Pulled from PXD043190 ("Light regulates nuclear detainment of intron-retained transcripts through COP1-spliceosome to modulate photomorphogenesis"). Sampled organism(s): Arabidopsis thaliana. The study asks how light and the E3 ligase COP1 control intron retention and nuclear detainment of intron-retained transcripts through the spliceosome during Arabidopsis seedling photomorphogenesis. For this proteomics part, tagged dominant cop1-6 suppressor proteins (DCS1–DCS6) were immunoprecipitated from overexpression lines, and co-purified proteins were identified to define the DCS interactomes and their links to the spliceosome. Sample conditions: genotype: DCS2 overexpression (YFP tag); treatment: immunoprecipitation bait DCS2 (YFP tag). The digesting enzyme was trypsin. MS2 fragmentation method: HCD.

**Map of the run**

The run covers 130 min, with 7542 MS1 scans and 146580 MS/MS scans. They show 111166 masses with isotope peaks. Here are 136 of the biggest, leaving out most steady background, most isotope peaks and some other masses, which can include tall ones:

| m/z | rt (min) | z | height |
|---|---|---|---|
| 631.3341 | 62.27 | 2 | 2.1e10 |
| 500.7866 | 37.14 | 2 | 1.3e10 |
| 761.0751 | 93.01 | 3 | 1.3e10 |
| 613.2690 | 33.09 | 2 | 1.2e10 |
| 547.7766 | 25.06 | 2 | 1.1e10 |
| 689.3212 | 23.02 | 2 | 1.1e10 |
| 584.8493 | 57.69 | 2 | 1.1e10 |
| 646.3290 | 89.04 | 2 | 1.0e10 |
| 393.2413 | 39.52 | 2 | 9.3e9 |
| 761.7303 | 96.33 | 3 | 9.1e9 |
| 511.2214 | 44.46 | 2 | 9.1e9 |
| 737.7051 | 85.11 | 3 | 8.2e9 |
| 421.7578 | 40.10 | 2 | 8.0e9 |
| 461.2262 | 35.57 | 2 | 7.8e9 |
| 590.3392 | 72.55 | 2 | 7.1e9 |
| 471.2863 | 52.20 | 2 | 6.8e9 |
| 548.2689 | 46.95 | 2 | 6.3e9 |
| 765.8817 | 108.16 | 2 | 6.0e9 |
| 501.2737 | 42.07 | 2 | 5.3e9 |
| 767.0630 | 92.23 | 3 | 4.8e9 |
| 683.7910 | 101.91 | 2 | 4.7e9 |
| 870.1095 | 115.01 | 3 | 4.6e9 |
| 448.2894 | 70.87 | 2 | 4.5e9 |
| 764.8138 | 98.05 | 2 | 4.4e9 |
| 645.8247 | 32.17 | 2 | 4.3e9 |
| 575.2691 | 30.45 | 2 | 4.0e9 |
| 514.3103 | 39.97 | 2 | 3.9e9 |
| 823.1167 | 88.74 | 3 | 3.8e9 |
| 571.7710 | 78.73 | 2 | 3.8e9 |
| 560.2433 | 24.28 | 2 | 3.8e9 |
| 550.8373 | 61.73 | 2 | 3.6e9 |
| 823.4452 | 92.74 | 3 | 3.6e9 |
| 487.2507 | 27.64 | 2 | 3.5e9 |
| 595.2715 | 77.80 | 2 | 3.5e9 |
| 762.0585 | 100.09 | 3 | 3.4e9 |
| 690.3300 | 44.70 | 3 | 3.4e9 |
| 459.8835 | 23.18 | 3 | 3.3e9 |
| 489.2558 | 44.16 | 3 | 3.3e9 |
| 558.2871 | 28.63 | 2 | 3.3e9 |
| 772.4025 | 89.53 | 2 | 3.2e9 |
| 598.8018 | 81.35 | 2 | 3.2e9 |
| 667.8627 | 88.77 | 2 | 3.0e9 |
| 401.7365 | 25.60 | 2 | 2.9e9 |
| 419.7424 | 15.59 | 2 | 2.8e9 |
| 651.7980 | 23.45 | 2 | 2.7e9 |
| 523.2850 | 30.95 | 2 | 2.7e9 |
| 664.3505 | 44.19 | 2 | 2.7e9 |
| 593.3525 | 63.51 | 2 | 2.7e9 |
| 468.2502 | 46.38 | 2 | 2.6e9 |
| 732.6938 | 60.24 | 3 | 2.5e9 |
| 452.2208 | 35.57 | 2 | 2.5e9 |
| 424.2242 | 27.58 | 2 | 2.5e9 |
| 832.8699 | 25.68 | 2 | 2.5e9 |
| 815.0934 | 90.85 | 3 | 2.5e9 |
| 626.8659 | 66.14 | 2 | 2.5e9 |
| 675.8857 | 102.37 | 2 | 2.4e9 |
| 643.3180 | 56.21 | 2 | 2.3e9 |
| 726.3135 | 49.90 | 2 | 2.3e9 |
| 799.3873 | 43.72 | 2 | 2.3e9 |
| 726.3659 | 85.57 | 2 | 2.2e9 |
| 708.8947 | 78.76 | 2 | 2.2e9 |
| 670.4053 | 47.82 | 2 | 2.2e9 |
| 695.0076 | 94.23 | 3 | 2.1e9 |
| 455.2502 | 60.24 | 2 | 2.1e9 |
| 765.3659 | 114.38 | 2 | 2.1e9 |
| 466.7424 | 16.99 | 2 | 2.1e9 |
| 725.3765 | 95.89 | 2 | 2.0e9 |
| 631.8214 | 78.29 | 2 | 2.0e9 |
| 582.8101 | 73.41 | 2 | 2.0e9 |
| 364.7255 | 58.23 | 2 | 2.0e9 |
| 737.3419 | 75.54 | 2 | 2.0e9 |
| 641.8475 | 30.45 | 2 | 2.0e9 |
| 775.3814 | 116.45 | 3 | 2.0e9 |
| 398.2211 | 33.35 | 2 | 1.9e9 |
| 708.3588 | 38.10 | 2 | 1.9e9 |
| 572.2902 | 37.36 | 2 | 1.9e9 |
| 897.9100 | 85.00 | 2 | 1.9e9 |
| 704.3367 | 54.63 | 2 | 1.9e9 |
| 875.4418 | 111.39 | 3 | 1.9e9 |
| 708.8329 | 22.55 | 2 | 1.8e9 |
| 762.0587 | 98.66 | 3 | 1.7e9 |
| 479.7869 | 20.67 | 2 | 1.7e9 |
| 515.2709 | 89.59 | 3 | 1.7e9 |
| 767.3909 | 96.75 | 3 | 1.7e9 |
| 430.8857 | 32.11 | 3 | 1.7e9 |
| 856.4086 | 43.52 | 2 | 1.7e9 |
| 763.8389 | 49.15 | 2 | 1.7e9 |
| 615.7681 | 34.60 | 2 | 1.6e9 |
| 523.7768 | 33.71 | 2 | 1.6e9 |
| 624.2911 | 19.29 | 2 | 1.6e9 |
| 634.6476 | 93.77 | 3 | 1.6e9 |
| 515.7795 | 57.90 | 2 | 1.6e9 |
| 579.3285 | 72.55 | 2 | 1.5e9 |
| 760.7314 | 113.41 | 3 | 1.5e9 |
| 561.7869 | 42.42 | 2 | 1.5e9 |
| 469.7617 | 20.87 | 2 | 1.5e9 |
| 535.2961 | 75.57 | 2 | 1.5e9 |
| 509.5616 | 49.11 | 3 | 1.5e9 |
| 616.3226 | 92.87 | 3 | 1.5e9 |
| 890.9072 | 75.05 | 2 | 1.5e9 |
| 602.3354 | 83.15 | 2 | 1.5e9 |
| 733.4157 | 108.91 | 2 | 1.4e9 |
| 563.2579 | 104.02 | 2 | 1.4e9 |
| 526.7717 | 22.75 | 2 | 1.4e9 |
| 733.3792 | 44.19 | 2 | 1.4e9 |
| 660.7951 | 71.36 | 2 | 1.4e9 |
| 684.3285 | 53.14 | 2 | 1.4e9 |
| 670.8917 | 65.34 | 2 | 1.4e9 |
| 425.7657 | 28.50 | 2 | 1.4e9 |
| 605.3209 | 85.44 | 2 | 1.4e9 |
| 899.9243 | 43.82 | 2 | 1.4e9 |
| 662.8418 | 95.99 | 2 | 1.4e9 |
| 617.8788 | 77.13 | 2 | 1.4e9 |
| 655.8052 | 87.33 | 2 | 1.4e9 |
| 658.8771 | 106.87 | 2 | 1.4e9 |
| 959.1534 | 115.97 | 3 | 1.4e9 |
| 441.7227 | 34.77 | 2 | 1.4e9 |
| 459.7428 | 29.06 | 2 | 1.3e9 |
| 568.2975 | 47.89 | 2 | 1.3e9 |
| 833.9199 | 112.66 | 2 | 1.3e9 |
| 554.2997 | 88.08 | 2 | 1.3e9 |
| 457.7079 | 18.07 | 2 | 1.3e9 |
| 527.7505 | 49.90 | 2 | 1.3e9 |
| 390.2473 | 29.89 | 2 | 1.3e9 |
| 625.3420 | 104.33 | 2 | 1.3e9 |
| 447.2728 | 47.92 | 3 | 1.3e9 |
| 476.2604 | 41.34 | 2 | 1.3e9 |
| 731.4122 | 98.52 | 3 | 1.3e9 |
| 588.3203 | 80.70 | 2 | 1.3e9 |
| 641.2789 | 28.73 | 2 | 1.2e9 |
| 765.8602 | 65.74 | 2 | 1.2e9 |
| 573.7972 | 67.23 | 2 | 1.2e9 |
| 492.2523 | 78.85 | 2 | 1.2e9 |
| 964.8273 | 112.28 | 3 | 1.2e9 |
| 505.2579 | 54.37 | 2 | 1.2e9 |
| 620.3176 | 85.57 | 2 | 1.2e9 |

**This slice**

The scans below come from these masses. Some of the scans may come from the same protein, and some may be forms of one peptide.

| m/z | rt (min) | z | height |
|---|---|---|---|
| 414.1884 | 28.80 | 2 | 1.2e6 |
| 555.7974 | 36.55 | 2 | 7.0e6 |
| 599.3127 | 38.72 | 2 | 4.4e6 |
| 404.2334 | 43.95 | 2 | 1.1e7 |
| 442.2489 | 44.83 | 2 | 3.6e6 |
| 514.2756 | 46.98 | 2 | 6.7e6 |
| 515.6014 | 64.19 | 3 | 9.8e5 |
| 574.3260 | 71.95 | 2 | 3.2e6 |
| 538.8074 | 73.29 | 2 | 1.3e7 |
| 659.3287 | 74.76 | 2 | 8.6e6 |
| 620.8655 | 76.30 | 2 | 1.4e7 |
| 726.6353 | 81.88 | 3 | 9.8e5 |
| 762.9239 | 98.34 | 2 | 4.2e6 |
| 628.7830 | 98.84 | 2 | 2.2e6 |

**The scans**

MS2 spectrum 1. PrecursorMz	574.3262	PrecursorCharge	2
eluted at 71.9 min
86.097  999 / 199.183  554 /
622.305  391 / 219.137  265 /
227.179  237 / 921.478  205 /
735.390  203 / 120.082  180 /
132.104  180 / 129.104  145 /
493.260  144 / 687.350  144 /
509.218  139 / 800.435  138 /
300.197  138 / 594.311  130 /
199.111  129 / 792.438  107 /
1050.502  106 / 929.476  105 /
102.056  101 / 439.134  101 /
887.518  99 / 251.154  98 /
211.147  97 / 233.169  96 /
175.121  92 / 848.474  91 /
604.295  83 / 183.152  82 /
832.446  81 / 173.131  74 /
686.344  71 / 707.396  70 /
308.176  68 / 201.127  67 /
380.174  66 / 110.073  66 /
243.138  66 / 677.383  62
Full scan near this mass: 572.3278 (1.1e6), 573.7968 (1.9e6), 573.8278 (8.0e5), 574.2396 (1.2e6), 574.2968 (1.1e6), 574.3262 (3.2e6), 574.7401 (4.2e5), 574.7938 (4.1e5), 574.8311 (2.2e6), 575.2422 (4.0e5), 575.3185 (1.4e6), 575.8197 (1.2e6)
First choice: ILENAGHLPLA - medium, 65%; or something unlisted - very low, 35%
Labelled peaks: 86.097: Imm-L/I | 102.056: Imm-E | 110.073: Imm-H | 183.152: int. LP-CO | 199.183: a2+ | 211.147: int. LP | 227.179: b2+ | 243.138: int. LE | 251.154: int. HL | 300.197: y3+ | 308.176: int. GHL | 380.174: int. NAGH | 707.396: a7+ | 735.390: b7+ | 792.438: y8+ | 848.474: b8+

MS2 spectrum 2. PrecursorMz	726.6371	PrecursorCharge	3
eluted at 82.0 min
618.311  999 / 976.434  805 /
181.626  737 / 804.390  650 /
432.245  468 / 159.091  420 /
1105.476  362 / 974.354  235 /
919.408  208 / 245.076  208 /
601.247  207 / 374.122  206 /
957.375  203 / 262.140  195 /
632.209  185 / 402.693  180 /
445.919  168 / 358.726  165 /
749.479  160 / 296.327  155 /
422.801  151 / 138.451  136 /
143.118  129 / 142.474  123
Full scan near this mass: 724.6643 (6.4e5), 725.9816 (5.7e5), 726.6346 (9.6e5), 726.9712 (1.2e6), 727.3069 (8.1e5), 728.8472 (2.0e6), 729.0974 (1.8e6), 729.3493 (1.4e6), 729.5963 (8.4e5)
First choice: GAVDEEEEDVEGDWGEGLDK - fairly high, 90%
Labelled peaks: 159.091: Imm-W | 245.076: int. DE | 262.140: y2+ | 374.122: int. DEE | 402.693: y7++ | 432.245: y4+ | 601.247: b6+ | 618.311: y6+ | 804.390: y7+ | 919.408: y8+ | 974.354: b9+ | 976.434: y9+ | 1105.476: y10+

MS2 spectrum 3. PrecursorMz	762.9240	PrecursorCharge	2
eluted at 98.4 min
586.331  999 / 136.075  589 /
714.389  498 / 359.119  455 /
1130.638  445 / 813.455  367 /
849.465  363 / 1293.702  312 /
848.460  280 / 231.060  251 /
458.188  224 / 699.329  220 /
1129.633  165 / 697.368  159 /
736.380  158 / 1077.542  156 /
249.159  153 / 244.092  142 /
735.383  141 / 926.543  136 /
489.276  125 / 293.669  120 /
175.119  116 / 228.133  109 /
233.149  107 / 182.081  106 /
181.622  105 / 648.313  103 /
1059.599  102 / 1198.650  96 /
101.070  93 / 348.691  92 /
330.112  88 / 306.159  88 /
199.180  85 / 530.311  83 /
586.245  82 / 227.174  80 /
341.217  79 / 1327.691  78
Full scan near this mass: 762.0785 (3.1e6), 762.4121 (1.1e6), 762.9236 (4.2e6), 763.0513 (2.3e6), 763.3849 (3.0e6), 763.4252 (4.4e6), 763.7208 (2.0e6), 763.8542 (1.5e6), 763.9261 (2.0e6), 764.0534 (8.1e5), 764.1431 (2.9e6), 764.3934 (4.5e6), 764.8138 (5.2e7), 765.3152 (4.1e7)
First choice: ILENAGHLPLAYIT - medium, 65%; or something unlisted - very low, 35%
Labelled peaks: 136.075: Imm-Y | 199.180: a2+ | 227.174: b2+ | 233.149: y2+ | 735.383: b7+ | 848.460: b8+ | 1129.633: b11+

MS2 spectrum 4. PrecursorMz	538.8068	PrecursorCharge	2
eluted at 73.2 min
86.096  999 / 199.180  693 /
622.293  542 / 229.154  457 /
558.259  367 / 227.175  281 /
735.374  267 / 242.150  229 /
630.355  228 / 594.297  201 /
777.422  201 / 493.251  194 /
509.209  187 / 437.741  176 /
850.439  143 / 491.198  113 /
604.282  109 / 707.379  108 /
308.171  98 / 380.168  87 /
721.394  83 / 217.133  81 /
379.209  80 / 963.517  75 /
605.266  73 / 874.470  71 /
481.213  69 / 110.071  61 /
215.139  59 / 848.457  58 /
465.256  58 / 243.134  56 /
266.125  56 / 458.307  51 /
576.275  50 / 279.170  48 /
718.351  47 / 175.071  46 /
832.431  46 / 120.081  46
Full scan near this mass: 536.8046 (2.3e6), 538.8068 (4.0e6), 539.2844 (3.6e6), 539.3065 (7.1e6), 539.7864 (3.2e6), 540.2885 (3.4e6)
First choice: ILENAGHLPL - high, 99%
Labelled peaks: 86.096: Imm-L/I | 110.071: Imm-H | 199.180: a2+ | 215.139: int. LE-CO | 227.175: b2+ | 229.154: y2+ | 243.134: int. LE | 266.125: int. AGH | 308.171: int. GHL | 379.209: int. AGHL | 380.168: int. NAGH | 707.379: a7+ | 718.351: b7-NH3+ | 721.394: y7+ | 735.374: b7+ | 832.431: y8-H2O+ | 848.457: b8+ | 850.439: y8+ | 963.517: y9+

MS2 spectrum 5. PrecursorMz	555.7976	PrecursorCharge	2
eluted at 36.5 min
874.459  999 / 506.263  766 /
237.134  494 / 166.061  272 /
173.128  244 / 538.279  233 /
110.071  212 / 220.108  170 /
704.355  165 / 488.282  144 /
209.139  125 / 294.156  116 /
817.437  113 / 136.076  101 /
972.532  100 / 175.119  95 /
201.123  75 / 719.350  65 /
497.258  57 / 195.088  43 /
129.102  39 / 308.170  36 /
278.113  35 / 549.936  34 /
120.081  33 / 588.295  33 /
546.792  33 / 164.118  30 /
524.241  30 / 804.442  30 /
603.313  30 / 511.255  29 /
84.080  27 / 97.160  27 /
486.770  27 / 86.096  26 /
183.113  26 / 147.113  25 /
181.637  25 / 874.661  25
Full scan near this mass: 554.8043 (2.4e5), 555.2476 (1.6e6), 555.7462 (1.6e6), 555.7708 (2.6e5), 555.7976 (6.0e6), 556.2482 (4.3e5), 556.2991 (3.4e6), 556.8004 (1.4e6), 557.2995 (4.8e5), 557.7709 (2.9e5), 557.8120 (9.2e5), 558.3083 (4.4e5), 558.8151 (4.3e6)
First choice: VHGLTDIAER - high, 99%
Labelled peaks: 86.096: Imm-L/I | 110.071: Imm-H | 175.119: y1+ | 195.088: int. HG | 209.139: a2+ | 237.134: b2+ | 294.156: b3+ | 308.170: int. HGL | 488.282: y4+ | 497.258: y9-H2O++ | 506.263: y9++ | 546.792: precursor-H2O++ | 603.313: y5+ | 704.355: y6+ | 817.437: y7+ | 874.459: y8+

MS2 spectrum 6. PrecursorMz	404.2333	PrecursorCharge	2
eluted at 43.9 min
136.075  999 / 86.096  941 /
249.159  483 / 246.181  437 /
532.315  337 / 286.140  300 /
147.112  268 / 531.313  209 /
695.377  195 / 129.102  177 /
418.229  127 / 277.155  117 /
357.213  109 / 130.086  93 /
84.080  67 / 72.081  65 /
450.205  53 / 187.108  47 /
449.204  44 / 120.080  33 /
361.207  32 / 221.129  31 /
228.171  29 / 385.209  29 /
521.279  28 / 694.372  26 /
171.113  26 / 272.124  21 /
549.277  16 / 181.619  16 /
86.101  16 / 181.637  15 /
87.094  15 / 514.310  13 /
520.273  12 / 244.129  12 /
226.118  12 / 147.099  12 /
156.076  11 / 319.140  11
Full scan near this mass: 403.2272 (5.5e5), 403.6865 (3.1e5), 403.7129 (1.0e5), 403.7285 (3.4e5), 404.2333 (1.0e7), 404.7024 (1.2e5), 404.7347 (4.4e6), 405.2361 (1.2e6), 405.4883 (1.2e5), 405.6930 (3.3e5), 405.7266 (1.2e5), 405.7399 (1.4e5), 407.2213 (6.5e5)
First choice: LYLGDVK - high, 99%
Labelled peaks: 72.081: Imm-V | 84.080: Imm-K-NH3 | 86.096: Imm-L/I | 129.102: y1-H2O+ | 130.086: y1-NH3+ | 136.075: Imm-Y | 147.112: y1+ | 171.113: int. LG | 228.171: y2-H2O+ | 246.181: y2+ | 249.159: a2+ | 272.124: int. GDV | 277.155: b2+ | 286.140: int. LGD | 361.207: y3+ | 385.209: int. LGDV | 418.229: y4+ | 449.204: int. YLGD | 531.313: y5+ | 694.372: y6+

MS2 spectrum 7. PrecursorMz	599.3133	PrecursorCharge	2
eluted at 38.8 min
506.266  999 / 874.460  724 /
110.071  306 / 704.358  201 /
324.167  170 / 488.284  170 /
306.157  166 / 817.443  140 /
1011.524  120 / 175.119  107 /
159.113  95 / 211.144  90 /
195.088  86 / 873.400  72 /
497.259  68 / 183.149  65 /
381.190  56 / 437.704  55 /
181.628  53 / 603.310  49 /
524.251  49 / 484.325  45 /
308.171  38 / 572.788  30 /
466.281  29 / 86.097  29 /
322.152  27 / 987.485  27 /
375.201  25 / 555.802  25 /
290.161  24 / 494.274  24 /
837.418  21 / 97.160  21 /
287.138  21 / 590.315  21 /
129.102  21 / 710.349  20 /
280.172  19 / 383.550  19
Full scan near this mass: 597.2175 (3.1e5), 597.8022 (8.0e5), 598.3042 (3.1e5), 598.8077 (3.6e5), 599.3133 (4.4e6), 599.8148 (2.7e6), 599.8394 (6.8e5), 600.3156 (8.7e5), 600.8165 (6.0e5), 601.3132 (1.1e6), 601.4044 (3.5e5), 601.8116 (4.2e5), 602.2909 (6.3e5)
Relative to scan 5, the neutral mass is about 87.03 Da heavier. Recurring here: scan 5's y1+, y4+, y5+, y6+, y7+, y8+ and y9++. Moved by the same mass: scan 5's b2+ to 324.167 (b3+ here), b3+ to 381.190 (b4+ here).
First choice: SVHGLTDIAER - high, 99%
Labelled peaks: 86.097: Imm-L/I | 110.071: Imm-H | 159.113: a2+ | 175.119: y1+ | 195.088: int. HG | 287.138: y2-NH3+ | 306.157: b3-H2O+ | 308.171: int. HGL | 324.167: b3+ | 375.201: y3+ | 381.190: b4+ | 466.281: a5+ | 488.284: y4+ | 494.274: b5+ | 497.259: y9-H2O++ | 506.266: y9++ | 555.802: y10++ | 590.315: precursor-H2O++ | 603.310: y5+ | 704.358: y6+ | 710.349: b7+ | 817.443: y7+ | 874.460: y8+ | 1011.524: y9+

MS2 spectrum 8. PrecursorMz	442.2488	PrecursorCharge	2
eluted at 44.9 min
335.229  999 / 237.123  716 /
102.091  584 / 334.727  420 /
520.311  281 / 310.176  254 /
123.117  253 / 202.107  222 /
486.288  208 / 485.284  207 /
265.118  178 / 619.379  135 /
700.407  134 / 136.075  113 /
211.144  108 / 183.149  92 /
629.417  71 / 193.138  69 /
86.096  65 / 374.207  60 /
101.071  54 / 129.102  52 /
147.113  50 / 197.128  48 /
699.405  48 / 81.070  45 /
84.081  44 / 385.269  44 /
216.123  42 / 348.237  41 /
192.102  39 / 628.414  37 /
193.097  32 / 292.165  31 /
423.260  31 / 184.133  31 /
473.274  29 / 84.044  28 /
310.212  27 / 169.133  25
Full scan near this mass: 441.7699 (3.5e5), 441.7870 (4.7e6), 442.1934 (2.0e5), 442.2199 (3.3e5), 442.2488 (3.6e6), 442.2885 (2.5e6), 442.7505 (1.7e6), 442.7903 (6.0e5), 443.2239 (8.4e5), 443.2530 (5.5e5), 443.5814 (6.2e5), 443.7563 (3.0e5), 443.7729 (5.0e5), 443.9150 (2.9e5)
First choice: TYVPIYK - high, 99%
Labelled peaks: 84.081: Imm-K-NH3 | 86.096: Imm-L/I | 129.102: y1-H2O+ | 136.075: Imm-Y | 147.113: y1+ | 237.123: a2+ | 265.118: b2+ | 292.165: y2-H2O+ | 310.176: y2+ | 310.212: int. VPI | 374.207: int. PIY | 423.260: y3+ | 473.274: int. YVPI | 520.311: y4+ | 619.379: y5+

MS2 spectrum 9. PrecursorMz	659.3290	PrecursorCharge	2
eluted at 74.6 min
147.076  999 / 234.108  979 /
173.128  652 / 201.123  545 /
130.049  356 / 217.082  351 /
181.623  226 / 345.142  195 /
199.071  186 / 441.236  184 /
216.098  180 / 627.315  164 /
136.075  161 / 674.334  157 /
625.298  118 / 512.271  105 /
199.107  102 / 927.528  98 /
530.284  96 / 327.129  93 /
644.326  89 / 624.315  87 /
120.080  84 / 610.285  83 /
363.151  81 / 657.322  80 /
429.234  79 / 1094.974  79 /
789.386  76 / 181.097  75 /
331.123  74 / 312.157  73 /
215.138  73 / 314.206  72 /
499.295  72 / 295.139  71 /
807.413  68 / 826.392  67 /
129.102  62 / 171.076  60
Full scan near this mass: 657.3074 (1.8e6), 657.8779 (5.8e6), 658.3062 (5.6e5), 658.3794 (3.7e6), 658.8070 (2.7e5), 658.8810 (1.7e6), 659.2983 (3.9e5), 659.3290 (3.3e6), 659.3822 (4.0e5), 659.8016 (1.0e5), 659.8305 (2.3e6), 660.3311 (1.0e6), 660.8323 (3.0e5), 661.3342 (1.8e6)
First choice: SLLDTNPTIESQ - high, 99%
Labelled peaks: 130.049: y1-NH3+ | 147.076: y1+ | 173.128: a2+ | 181.097: int. PT-H2O | 199.107: int. PT | 201.123: b2+ | 215.138: int. TI | 216.098: y2-H2O+ | 217.082: y2-NH3+ | 234.108: y2+ | 314.206: b3+ | 331.123: int. DTN | 345.142: y3-H2O+ | 363.151: y3+ | 429.234: b4+ | 441.236: int. PTIE | 512.271: b5-H2O+ | 530.284: b5+ | 644.326: b6+ | 674.334: y6+

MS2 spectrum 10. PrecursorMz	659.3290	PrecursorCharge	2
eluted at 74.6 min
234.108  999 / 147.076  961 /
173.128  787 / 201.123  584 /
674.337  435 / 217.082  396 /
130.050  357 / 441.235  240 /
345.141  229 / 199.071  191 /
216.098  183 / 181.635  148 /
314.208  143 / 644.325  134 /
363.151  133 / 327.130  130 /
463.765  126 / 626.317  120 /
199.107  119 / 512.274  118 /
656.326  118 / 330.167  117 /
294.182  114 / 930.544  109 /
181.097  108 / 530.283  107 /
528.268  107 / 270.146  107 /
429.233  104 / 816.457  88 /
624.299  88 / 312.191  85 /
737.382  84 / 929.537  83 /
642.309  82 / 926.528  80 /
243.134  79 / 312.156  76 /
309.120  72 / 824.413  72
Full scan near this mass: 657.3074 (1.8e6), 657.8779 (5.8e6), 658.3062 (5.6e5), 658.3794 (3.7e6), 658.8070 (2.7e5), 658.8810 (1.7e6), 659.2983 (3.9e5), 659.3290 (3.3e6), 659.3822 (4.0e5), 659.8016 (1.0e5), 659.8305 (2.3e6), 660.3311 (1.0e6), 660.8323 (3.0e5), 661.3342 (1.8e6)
The same precursor as scan 9 and at about the same time. Shared peaks include scan 9's b3+, b4+, b5+, b6+, y1+, y2+, y3+ and y6+.
First choice: SLLDTNPTIESQ - high, 99%
Labelled peaks: 130.050: y1-NH3+ | 147.076: y1+ | 173.128: a2+ | 181.097: int. PT-H2O | 199.107: int. PT | 201.123: b2+ | 216.098: y2-H2O+ | 217.082: y2-NH3+ | 234.108: y2+ | 243.134: int. IE | 294.182: int. PTI-H2O | 312.156: int. LDT-H2O | 312.191: int. PTI | 314.208: b3+ | 330.167: int. LDT | 345.141: y3-H2O+ | 363.151: y3+ | 429.233: b4+ | 441.235: int. PTIE | 512.274: b5-H2O+ | 528.268: int. PTIES | 530.283: b5+ | 626.317: b6-H2O+ | 644.325: b6+ | 656.326: y6-H2O+ | 674.337: y6+ | 824.413: b8-H2O+

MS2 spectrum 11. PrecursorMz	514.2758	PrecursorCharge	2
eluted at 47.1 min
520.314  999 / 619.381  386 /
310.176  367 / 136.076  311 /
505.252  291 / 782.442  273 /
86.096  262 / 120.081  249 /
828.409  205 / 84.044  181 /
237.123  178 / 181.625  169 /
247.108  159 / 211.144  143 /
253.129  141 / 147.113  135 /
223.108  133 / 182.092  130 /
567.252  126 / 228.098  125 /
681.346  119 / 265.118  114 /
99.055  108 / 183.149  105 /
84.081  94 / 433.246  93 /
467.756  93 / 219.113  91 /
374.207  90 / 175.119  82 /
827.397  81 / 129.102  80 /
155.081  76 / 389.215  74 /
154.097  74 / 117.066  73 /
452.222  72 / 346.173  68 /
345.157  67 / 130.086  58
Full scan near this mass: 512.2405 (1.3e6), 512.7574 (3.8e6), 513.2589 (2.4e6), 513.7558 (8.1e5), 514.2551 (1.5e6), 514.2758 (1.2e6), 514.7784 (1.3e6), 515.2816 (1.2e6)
Compared with scan 8, the neutral mass is about 144.05 Da heavier. The peaks in common include scan 8's y1+, y2+, y4+ and y5+.
First choice: GSTYVPIYK - high, 99%
Labelled peaks: 84.081: Imm-K-NH3 | 86.096: Imm-L/I | 117.066: a2+ | 129.102: y1-H2O+ | 130.086: y1-NH3+ | 136.076: Imm-Y | 147.113: y1+ | 183.149: int. PI-CO | 211.144: int. PI | 228.098: b3-H2O+ | 237.123: int. TY-CO | 247.108: int. TY-H2O | 265.118: int. TY | 310.176: y2+ | 374.207: int. PIY | 433.246: y7-H2O++ | 520.314: y4+ | 619.381: y5+ | 782.442: y6+

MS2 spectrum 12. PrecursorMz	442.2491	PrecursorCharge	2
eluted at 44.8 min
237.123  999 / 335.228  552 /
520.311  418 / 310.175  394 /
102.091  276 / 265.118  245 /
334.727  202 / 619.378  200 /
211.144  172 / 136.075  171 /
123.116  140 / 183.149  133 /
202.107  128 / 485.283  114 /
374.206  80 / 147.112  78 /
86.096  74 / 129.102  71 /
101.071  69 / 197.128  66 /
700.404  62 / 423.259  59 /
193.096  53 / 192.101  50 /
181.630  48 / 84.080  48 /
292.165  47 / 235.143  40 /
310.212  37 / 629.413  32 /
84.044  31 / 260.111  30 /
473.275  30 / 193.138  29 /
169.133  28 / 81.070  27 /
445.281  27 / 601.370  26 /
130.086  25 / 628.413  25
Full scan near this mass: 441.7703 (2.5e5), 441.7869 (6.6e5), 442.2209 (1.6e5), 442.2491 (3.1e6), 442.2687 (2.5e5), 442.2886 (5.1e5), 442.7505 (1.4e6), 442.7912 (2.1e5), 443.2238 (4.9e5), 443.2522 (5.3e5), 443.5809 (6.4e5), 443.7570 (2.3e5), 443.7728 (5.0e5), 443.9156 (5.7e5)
The same precursor as scan 8 and at about the same time. Shared peaks include scan 8's b2+, y1+, y2+, y3+, y4+ and y5+.
First choice: TYVPIYK - high, 99%
Labelled peaks: 84.080: Imm-K-NH3 | 86.096: Imm-L/I | 129.102: y1-H2O+ | 130.086: y1-NH3+ | 136.075: Imm-Y | 147.112: y1+ | 169.133: int. VP-CO | 183.149: int. PI-CO | 197.128: int. VP | 211.144: int. PI | 237.123: a2+ | 265.118: b2+ | 292.165: y2-H2O+ | 310.175: y2+ | 310.212: int. VPI | 374.206: int. PIY | 423.259: y3+ | 473.275: int. YVPI | 520.311: y4+ | 619.378: y5+

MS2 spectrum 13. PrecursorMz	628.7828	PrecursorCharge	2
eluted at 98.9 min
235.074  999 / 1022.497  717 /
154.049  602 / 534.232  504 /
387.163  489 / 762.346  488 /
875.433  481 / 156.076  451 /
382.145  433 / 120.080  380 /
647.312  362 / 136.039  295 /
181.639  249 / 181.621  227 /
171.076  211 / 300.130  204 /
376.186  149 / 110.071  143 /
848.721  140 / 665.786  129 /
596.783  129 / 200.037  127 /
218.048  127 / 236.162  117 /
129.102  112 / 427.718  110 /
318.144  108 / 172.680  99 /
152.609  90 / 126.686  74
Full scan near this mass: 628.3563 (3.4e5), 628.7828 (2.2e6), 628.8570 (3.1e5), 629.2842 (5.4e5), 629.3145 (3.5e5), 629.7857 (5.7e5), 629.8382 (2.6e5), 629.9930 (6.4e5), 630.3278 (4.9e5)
First choice: SM[+15.9949]FLDLFSGSH - high, 99%
Labelled peaks: 110.071: Imm-H | 120.080: Imm-F | 156.076: y1+ | 171.076: b2-CH4SO+ | 235.074: b2+ | 300.130: y3+ | 318.144: b3-CH4SO+ | 376.186: int. FLD | 382.145: b3+ | 387.163: y4+ | 534.232: y5+ | 596.783: precursor-CH4SO++ | 647.312: y6+ | 762.346: y7+ | 875.433: y8+ | 1022.497: y9+

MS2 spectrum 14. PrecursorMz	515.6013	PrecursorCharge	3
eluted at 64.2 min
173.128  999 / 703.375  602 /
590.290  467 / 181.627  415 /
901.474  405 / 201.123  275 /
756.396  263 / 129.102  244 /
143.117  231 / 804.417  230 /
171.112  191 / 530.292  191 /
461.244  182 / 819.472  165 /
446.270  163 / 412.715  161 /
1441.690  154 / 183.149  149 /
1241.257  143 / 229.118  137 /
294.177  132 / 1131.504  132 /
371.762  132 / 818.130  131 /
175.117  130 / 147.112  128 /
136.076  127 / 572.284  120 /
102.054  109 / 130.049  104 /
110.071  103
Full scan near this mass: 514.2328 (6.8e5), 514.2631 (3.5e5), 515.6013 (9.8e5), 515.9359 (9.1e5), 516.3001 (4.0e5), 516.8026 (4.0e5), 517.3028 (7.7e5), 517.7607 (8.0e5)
Against scan 9, this peptide measures about 227.14 Da heavier. The peaks in common include that scan's b2+ and b5+. Shifted by that mass: scan 9's y2+ to 461.244 (y4+ here), y3+ to 590.290 (y5+ here), y6+ to 901.474 (y8+ here).
First choice: SLLDTNPTIESQAR - high, 99%
Labelled peaks: 102.054: Imm-E | 173.128: a2+ | 175.117: y1+ | 201.123: b2+ | 229.118: int. LD | 461.244: y4+ | 530.292: b5+ | 572.284: y5-H2O+ | 590.290: y5+ | 703.375: y6+ | 804.417: y7+ | 901.474: y8+

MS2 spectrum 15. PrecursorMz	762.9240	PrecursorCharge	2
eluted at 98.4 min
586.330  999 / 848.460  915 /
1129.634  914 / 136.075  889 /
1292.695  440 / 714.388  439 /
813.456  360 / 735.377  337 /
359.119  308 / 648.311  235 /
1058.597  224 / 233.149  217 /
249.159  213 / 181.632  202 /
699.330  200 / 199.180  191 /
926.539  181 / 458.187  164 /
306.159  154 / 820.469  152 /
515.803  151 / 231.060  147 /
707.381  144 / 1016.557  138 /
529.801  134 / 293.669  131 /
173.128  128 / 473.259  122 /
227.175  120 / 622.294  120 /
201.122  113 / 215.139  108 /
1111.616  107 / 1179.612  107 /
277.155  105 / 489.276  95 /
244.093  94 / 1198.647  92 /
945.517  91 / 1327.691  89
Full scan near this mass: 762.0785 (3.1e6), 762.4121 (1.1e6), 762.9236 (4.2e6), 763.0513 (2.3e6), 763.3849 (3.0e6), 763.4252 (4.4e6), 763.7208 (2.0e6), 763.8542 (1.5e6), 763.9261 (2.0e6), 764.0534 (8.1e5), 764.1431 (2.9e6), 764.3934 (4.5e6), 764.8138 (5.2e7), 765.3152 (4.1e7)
Compared with scan 4, this peptide measures about 448.23 Da heavier. Shared peaks include scan 4's b2+, b7+ and b8+.
First choice: ILENAGHLPLAYIT - high, 99%
Labelled peaks: 136.075: Imm-Y | 199.180: a2+ | 215.139: y2-H2O+ | 227.175: b2+ | 233.149: y2+ | 244.093: int. EN | 249.159: int. YI-CO | 277.155: int. YI | 473.259: b9++ | 529.801: b10++ | 707.381: a7+ | 735.377: b7+ | 820.469: a8+ | 848.460: b8+ | 945.517: b9+ | 1058.597: b10+ | 1111.616: b11-H2O+ | 1129.634: b11+ | 1292.695: b12+

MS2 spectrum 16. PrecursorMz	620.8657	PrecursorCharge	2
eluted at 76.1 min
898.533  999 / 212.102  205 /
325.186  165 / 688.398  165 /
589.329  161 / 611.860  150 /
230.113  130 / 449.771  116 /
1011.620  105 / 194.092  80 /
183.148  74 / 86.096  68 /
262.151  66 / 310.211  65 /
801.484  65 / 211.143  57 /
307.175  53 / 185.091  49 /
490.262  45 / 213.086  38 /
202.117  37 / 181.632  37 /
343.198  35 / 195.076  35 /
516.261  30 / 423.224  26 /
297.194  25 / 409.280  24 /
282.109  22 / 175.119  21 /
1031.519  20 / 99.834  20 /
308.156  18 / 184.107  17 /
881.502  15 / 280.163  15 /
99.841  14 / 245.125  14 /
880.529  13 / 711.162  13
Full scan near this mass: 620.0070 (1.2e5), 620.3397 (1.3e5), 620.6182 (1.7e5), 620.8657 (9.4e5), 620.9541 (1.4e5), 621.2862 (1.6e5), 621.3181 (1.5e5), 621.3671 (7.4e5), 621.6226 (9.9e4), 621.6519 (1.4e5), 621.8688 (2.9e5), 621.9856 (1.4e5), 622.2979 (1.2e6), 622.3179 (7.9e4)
First choice: QTIPLVVVESR - high, 99%
Labelled peaks: 86.096: Imm-L/I | 175.119: y1+ | 183.148: int. IP-CO | 202.117: a2+ | 211.143: int. IP | 212.102: b2-H2O+ | 213.086: b2-NH3+ | 230.113: b2+ | 245.125: y2-NH3+ | 262.151: y2+ | 310.211: int. PLV | 325.186: b3-H2O+ | 343.198: b3+ | 409.280: int. PLVV | 423.224: b4-NH3+ | 449.771: y8++ | 490.262: y4+ | 589.329: y5+ | 611.860: precursor-H2O++ | 688.398: y6+ | 801.484: y7+ | 880.529: y8-H2O+ | 881.502: y8-NH3+ | 898.533: y8+ | 1011.620: y9+

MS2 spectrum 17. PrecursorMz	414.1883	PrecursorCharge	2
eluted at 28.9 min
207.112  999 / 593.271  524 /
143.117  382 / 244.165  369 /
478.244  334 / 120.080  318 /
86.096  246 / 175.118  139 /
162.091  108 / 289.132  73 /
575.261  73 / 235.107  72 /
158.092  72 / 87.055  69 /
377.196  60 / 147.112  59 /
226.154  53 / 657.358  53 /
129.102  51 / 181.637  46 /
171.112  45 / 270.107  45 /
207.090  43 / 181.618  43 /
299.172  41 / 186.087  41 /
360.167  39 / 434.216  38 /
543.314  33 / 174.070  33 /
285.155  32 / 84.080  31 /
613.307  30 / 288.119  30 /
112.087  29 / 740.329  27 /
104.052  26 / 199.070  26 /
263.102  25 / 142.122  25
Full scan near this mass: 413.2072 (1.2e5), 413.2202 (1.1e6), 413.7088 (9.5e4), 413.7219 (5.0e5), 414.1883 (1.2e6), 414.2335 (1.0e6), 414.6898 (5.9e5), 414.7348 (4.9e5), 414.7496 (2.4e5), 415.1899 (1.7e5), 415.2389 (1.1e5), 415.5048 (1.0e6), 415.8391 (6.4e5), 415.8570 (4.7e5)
First choice: SFDTAMR - high, 99%
Labelled peaks: 104.052: Imm-M | 112.087: Imm-R-NH3 | 120.080: Imm-F | 158.092: y1-NH3+ | 175.118: y1+ | 207.112: a2+ | 235.107: b2+ | 263.102: int. FD | 270.107: int. DTA-H2O | 288.119: int. DTA | 289.132: y2-NH3+ | 360.167: y3-NH3+ | 377.196: y3+ | 478.244: y4+ | 575.261: y5-H2O+ | 593.271: y5+

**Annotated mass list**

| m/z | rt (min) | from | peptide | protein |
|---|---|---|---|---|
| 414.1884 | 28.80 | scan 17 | SFDTAMR | At2g21390 (or a close relative) |
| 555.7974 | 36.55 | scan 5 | VHGLTDIAER | At2g21390 |
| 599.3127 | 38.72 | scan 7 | SVHGLTDIAER | At2g21390 |
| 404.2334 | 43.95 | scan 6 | LYLGDVK | At2g21390 (or a close relative) |
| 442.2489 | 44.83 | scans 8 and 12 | TYVPIYK | At2g21390 |
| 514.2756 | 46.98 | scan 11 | GSTYVPIYK | At2g21390 |
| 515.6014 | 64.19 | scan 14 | SLLDTNPTIESQAR | At2g21390 |
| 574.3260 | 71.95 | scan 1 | ILENAGHLPLA (uncertain) | At2g21390 (or a close relative), if the peptide is right |
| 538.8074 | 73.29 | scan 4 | ILENAGHLPL | At2g21390 (or a close relative) |
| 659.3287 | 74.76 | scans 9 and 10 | SLLDTNPTIESQ | At2g21390 |
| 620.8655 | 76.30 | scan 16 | QTIPLVVVESR | At2g21390 |
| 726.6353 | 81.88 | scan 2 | GAVDEEEEDVEGDWGEGLDK | At2g21390 |
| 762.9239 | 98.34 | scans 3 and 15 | ILENAGHLPLAYIT | At2g21390 (or a close relative) |
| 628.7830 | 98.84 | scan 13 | SM[+15.9949]FLDLFSGSH | At2g21390 |

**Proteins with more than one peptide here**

- Scans 2, 4, 5, 6, 7, 8, 9, 10, 11, 12, 13, 14, 15, 16 and 17: 13 peptides of Coatomer subunit alpha-2 (At2g21390, Q9SJT9). These scans cover residues 739-745, 750-763, 765-775, 828-847, 930-936, 952-962, 1031-1041, 1120-1133 and 1164-1172 of its 1218 residues. 4 of the peptides could also come from a close relative. Scans 1 and 3 may belong here too.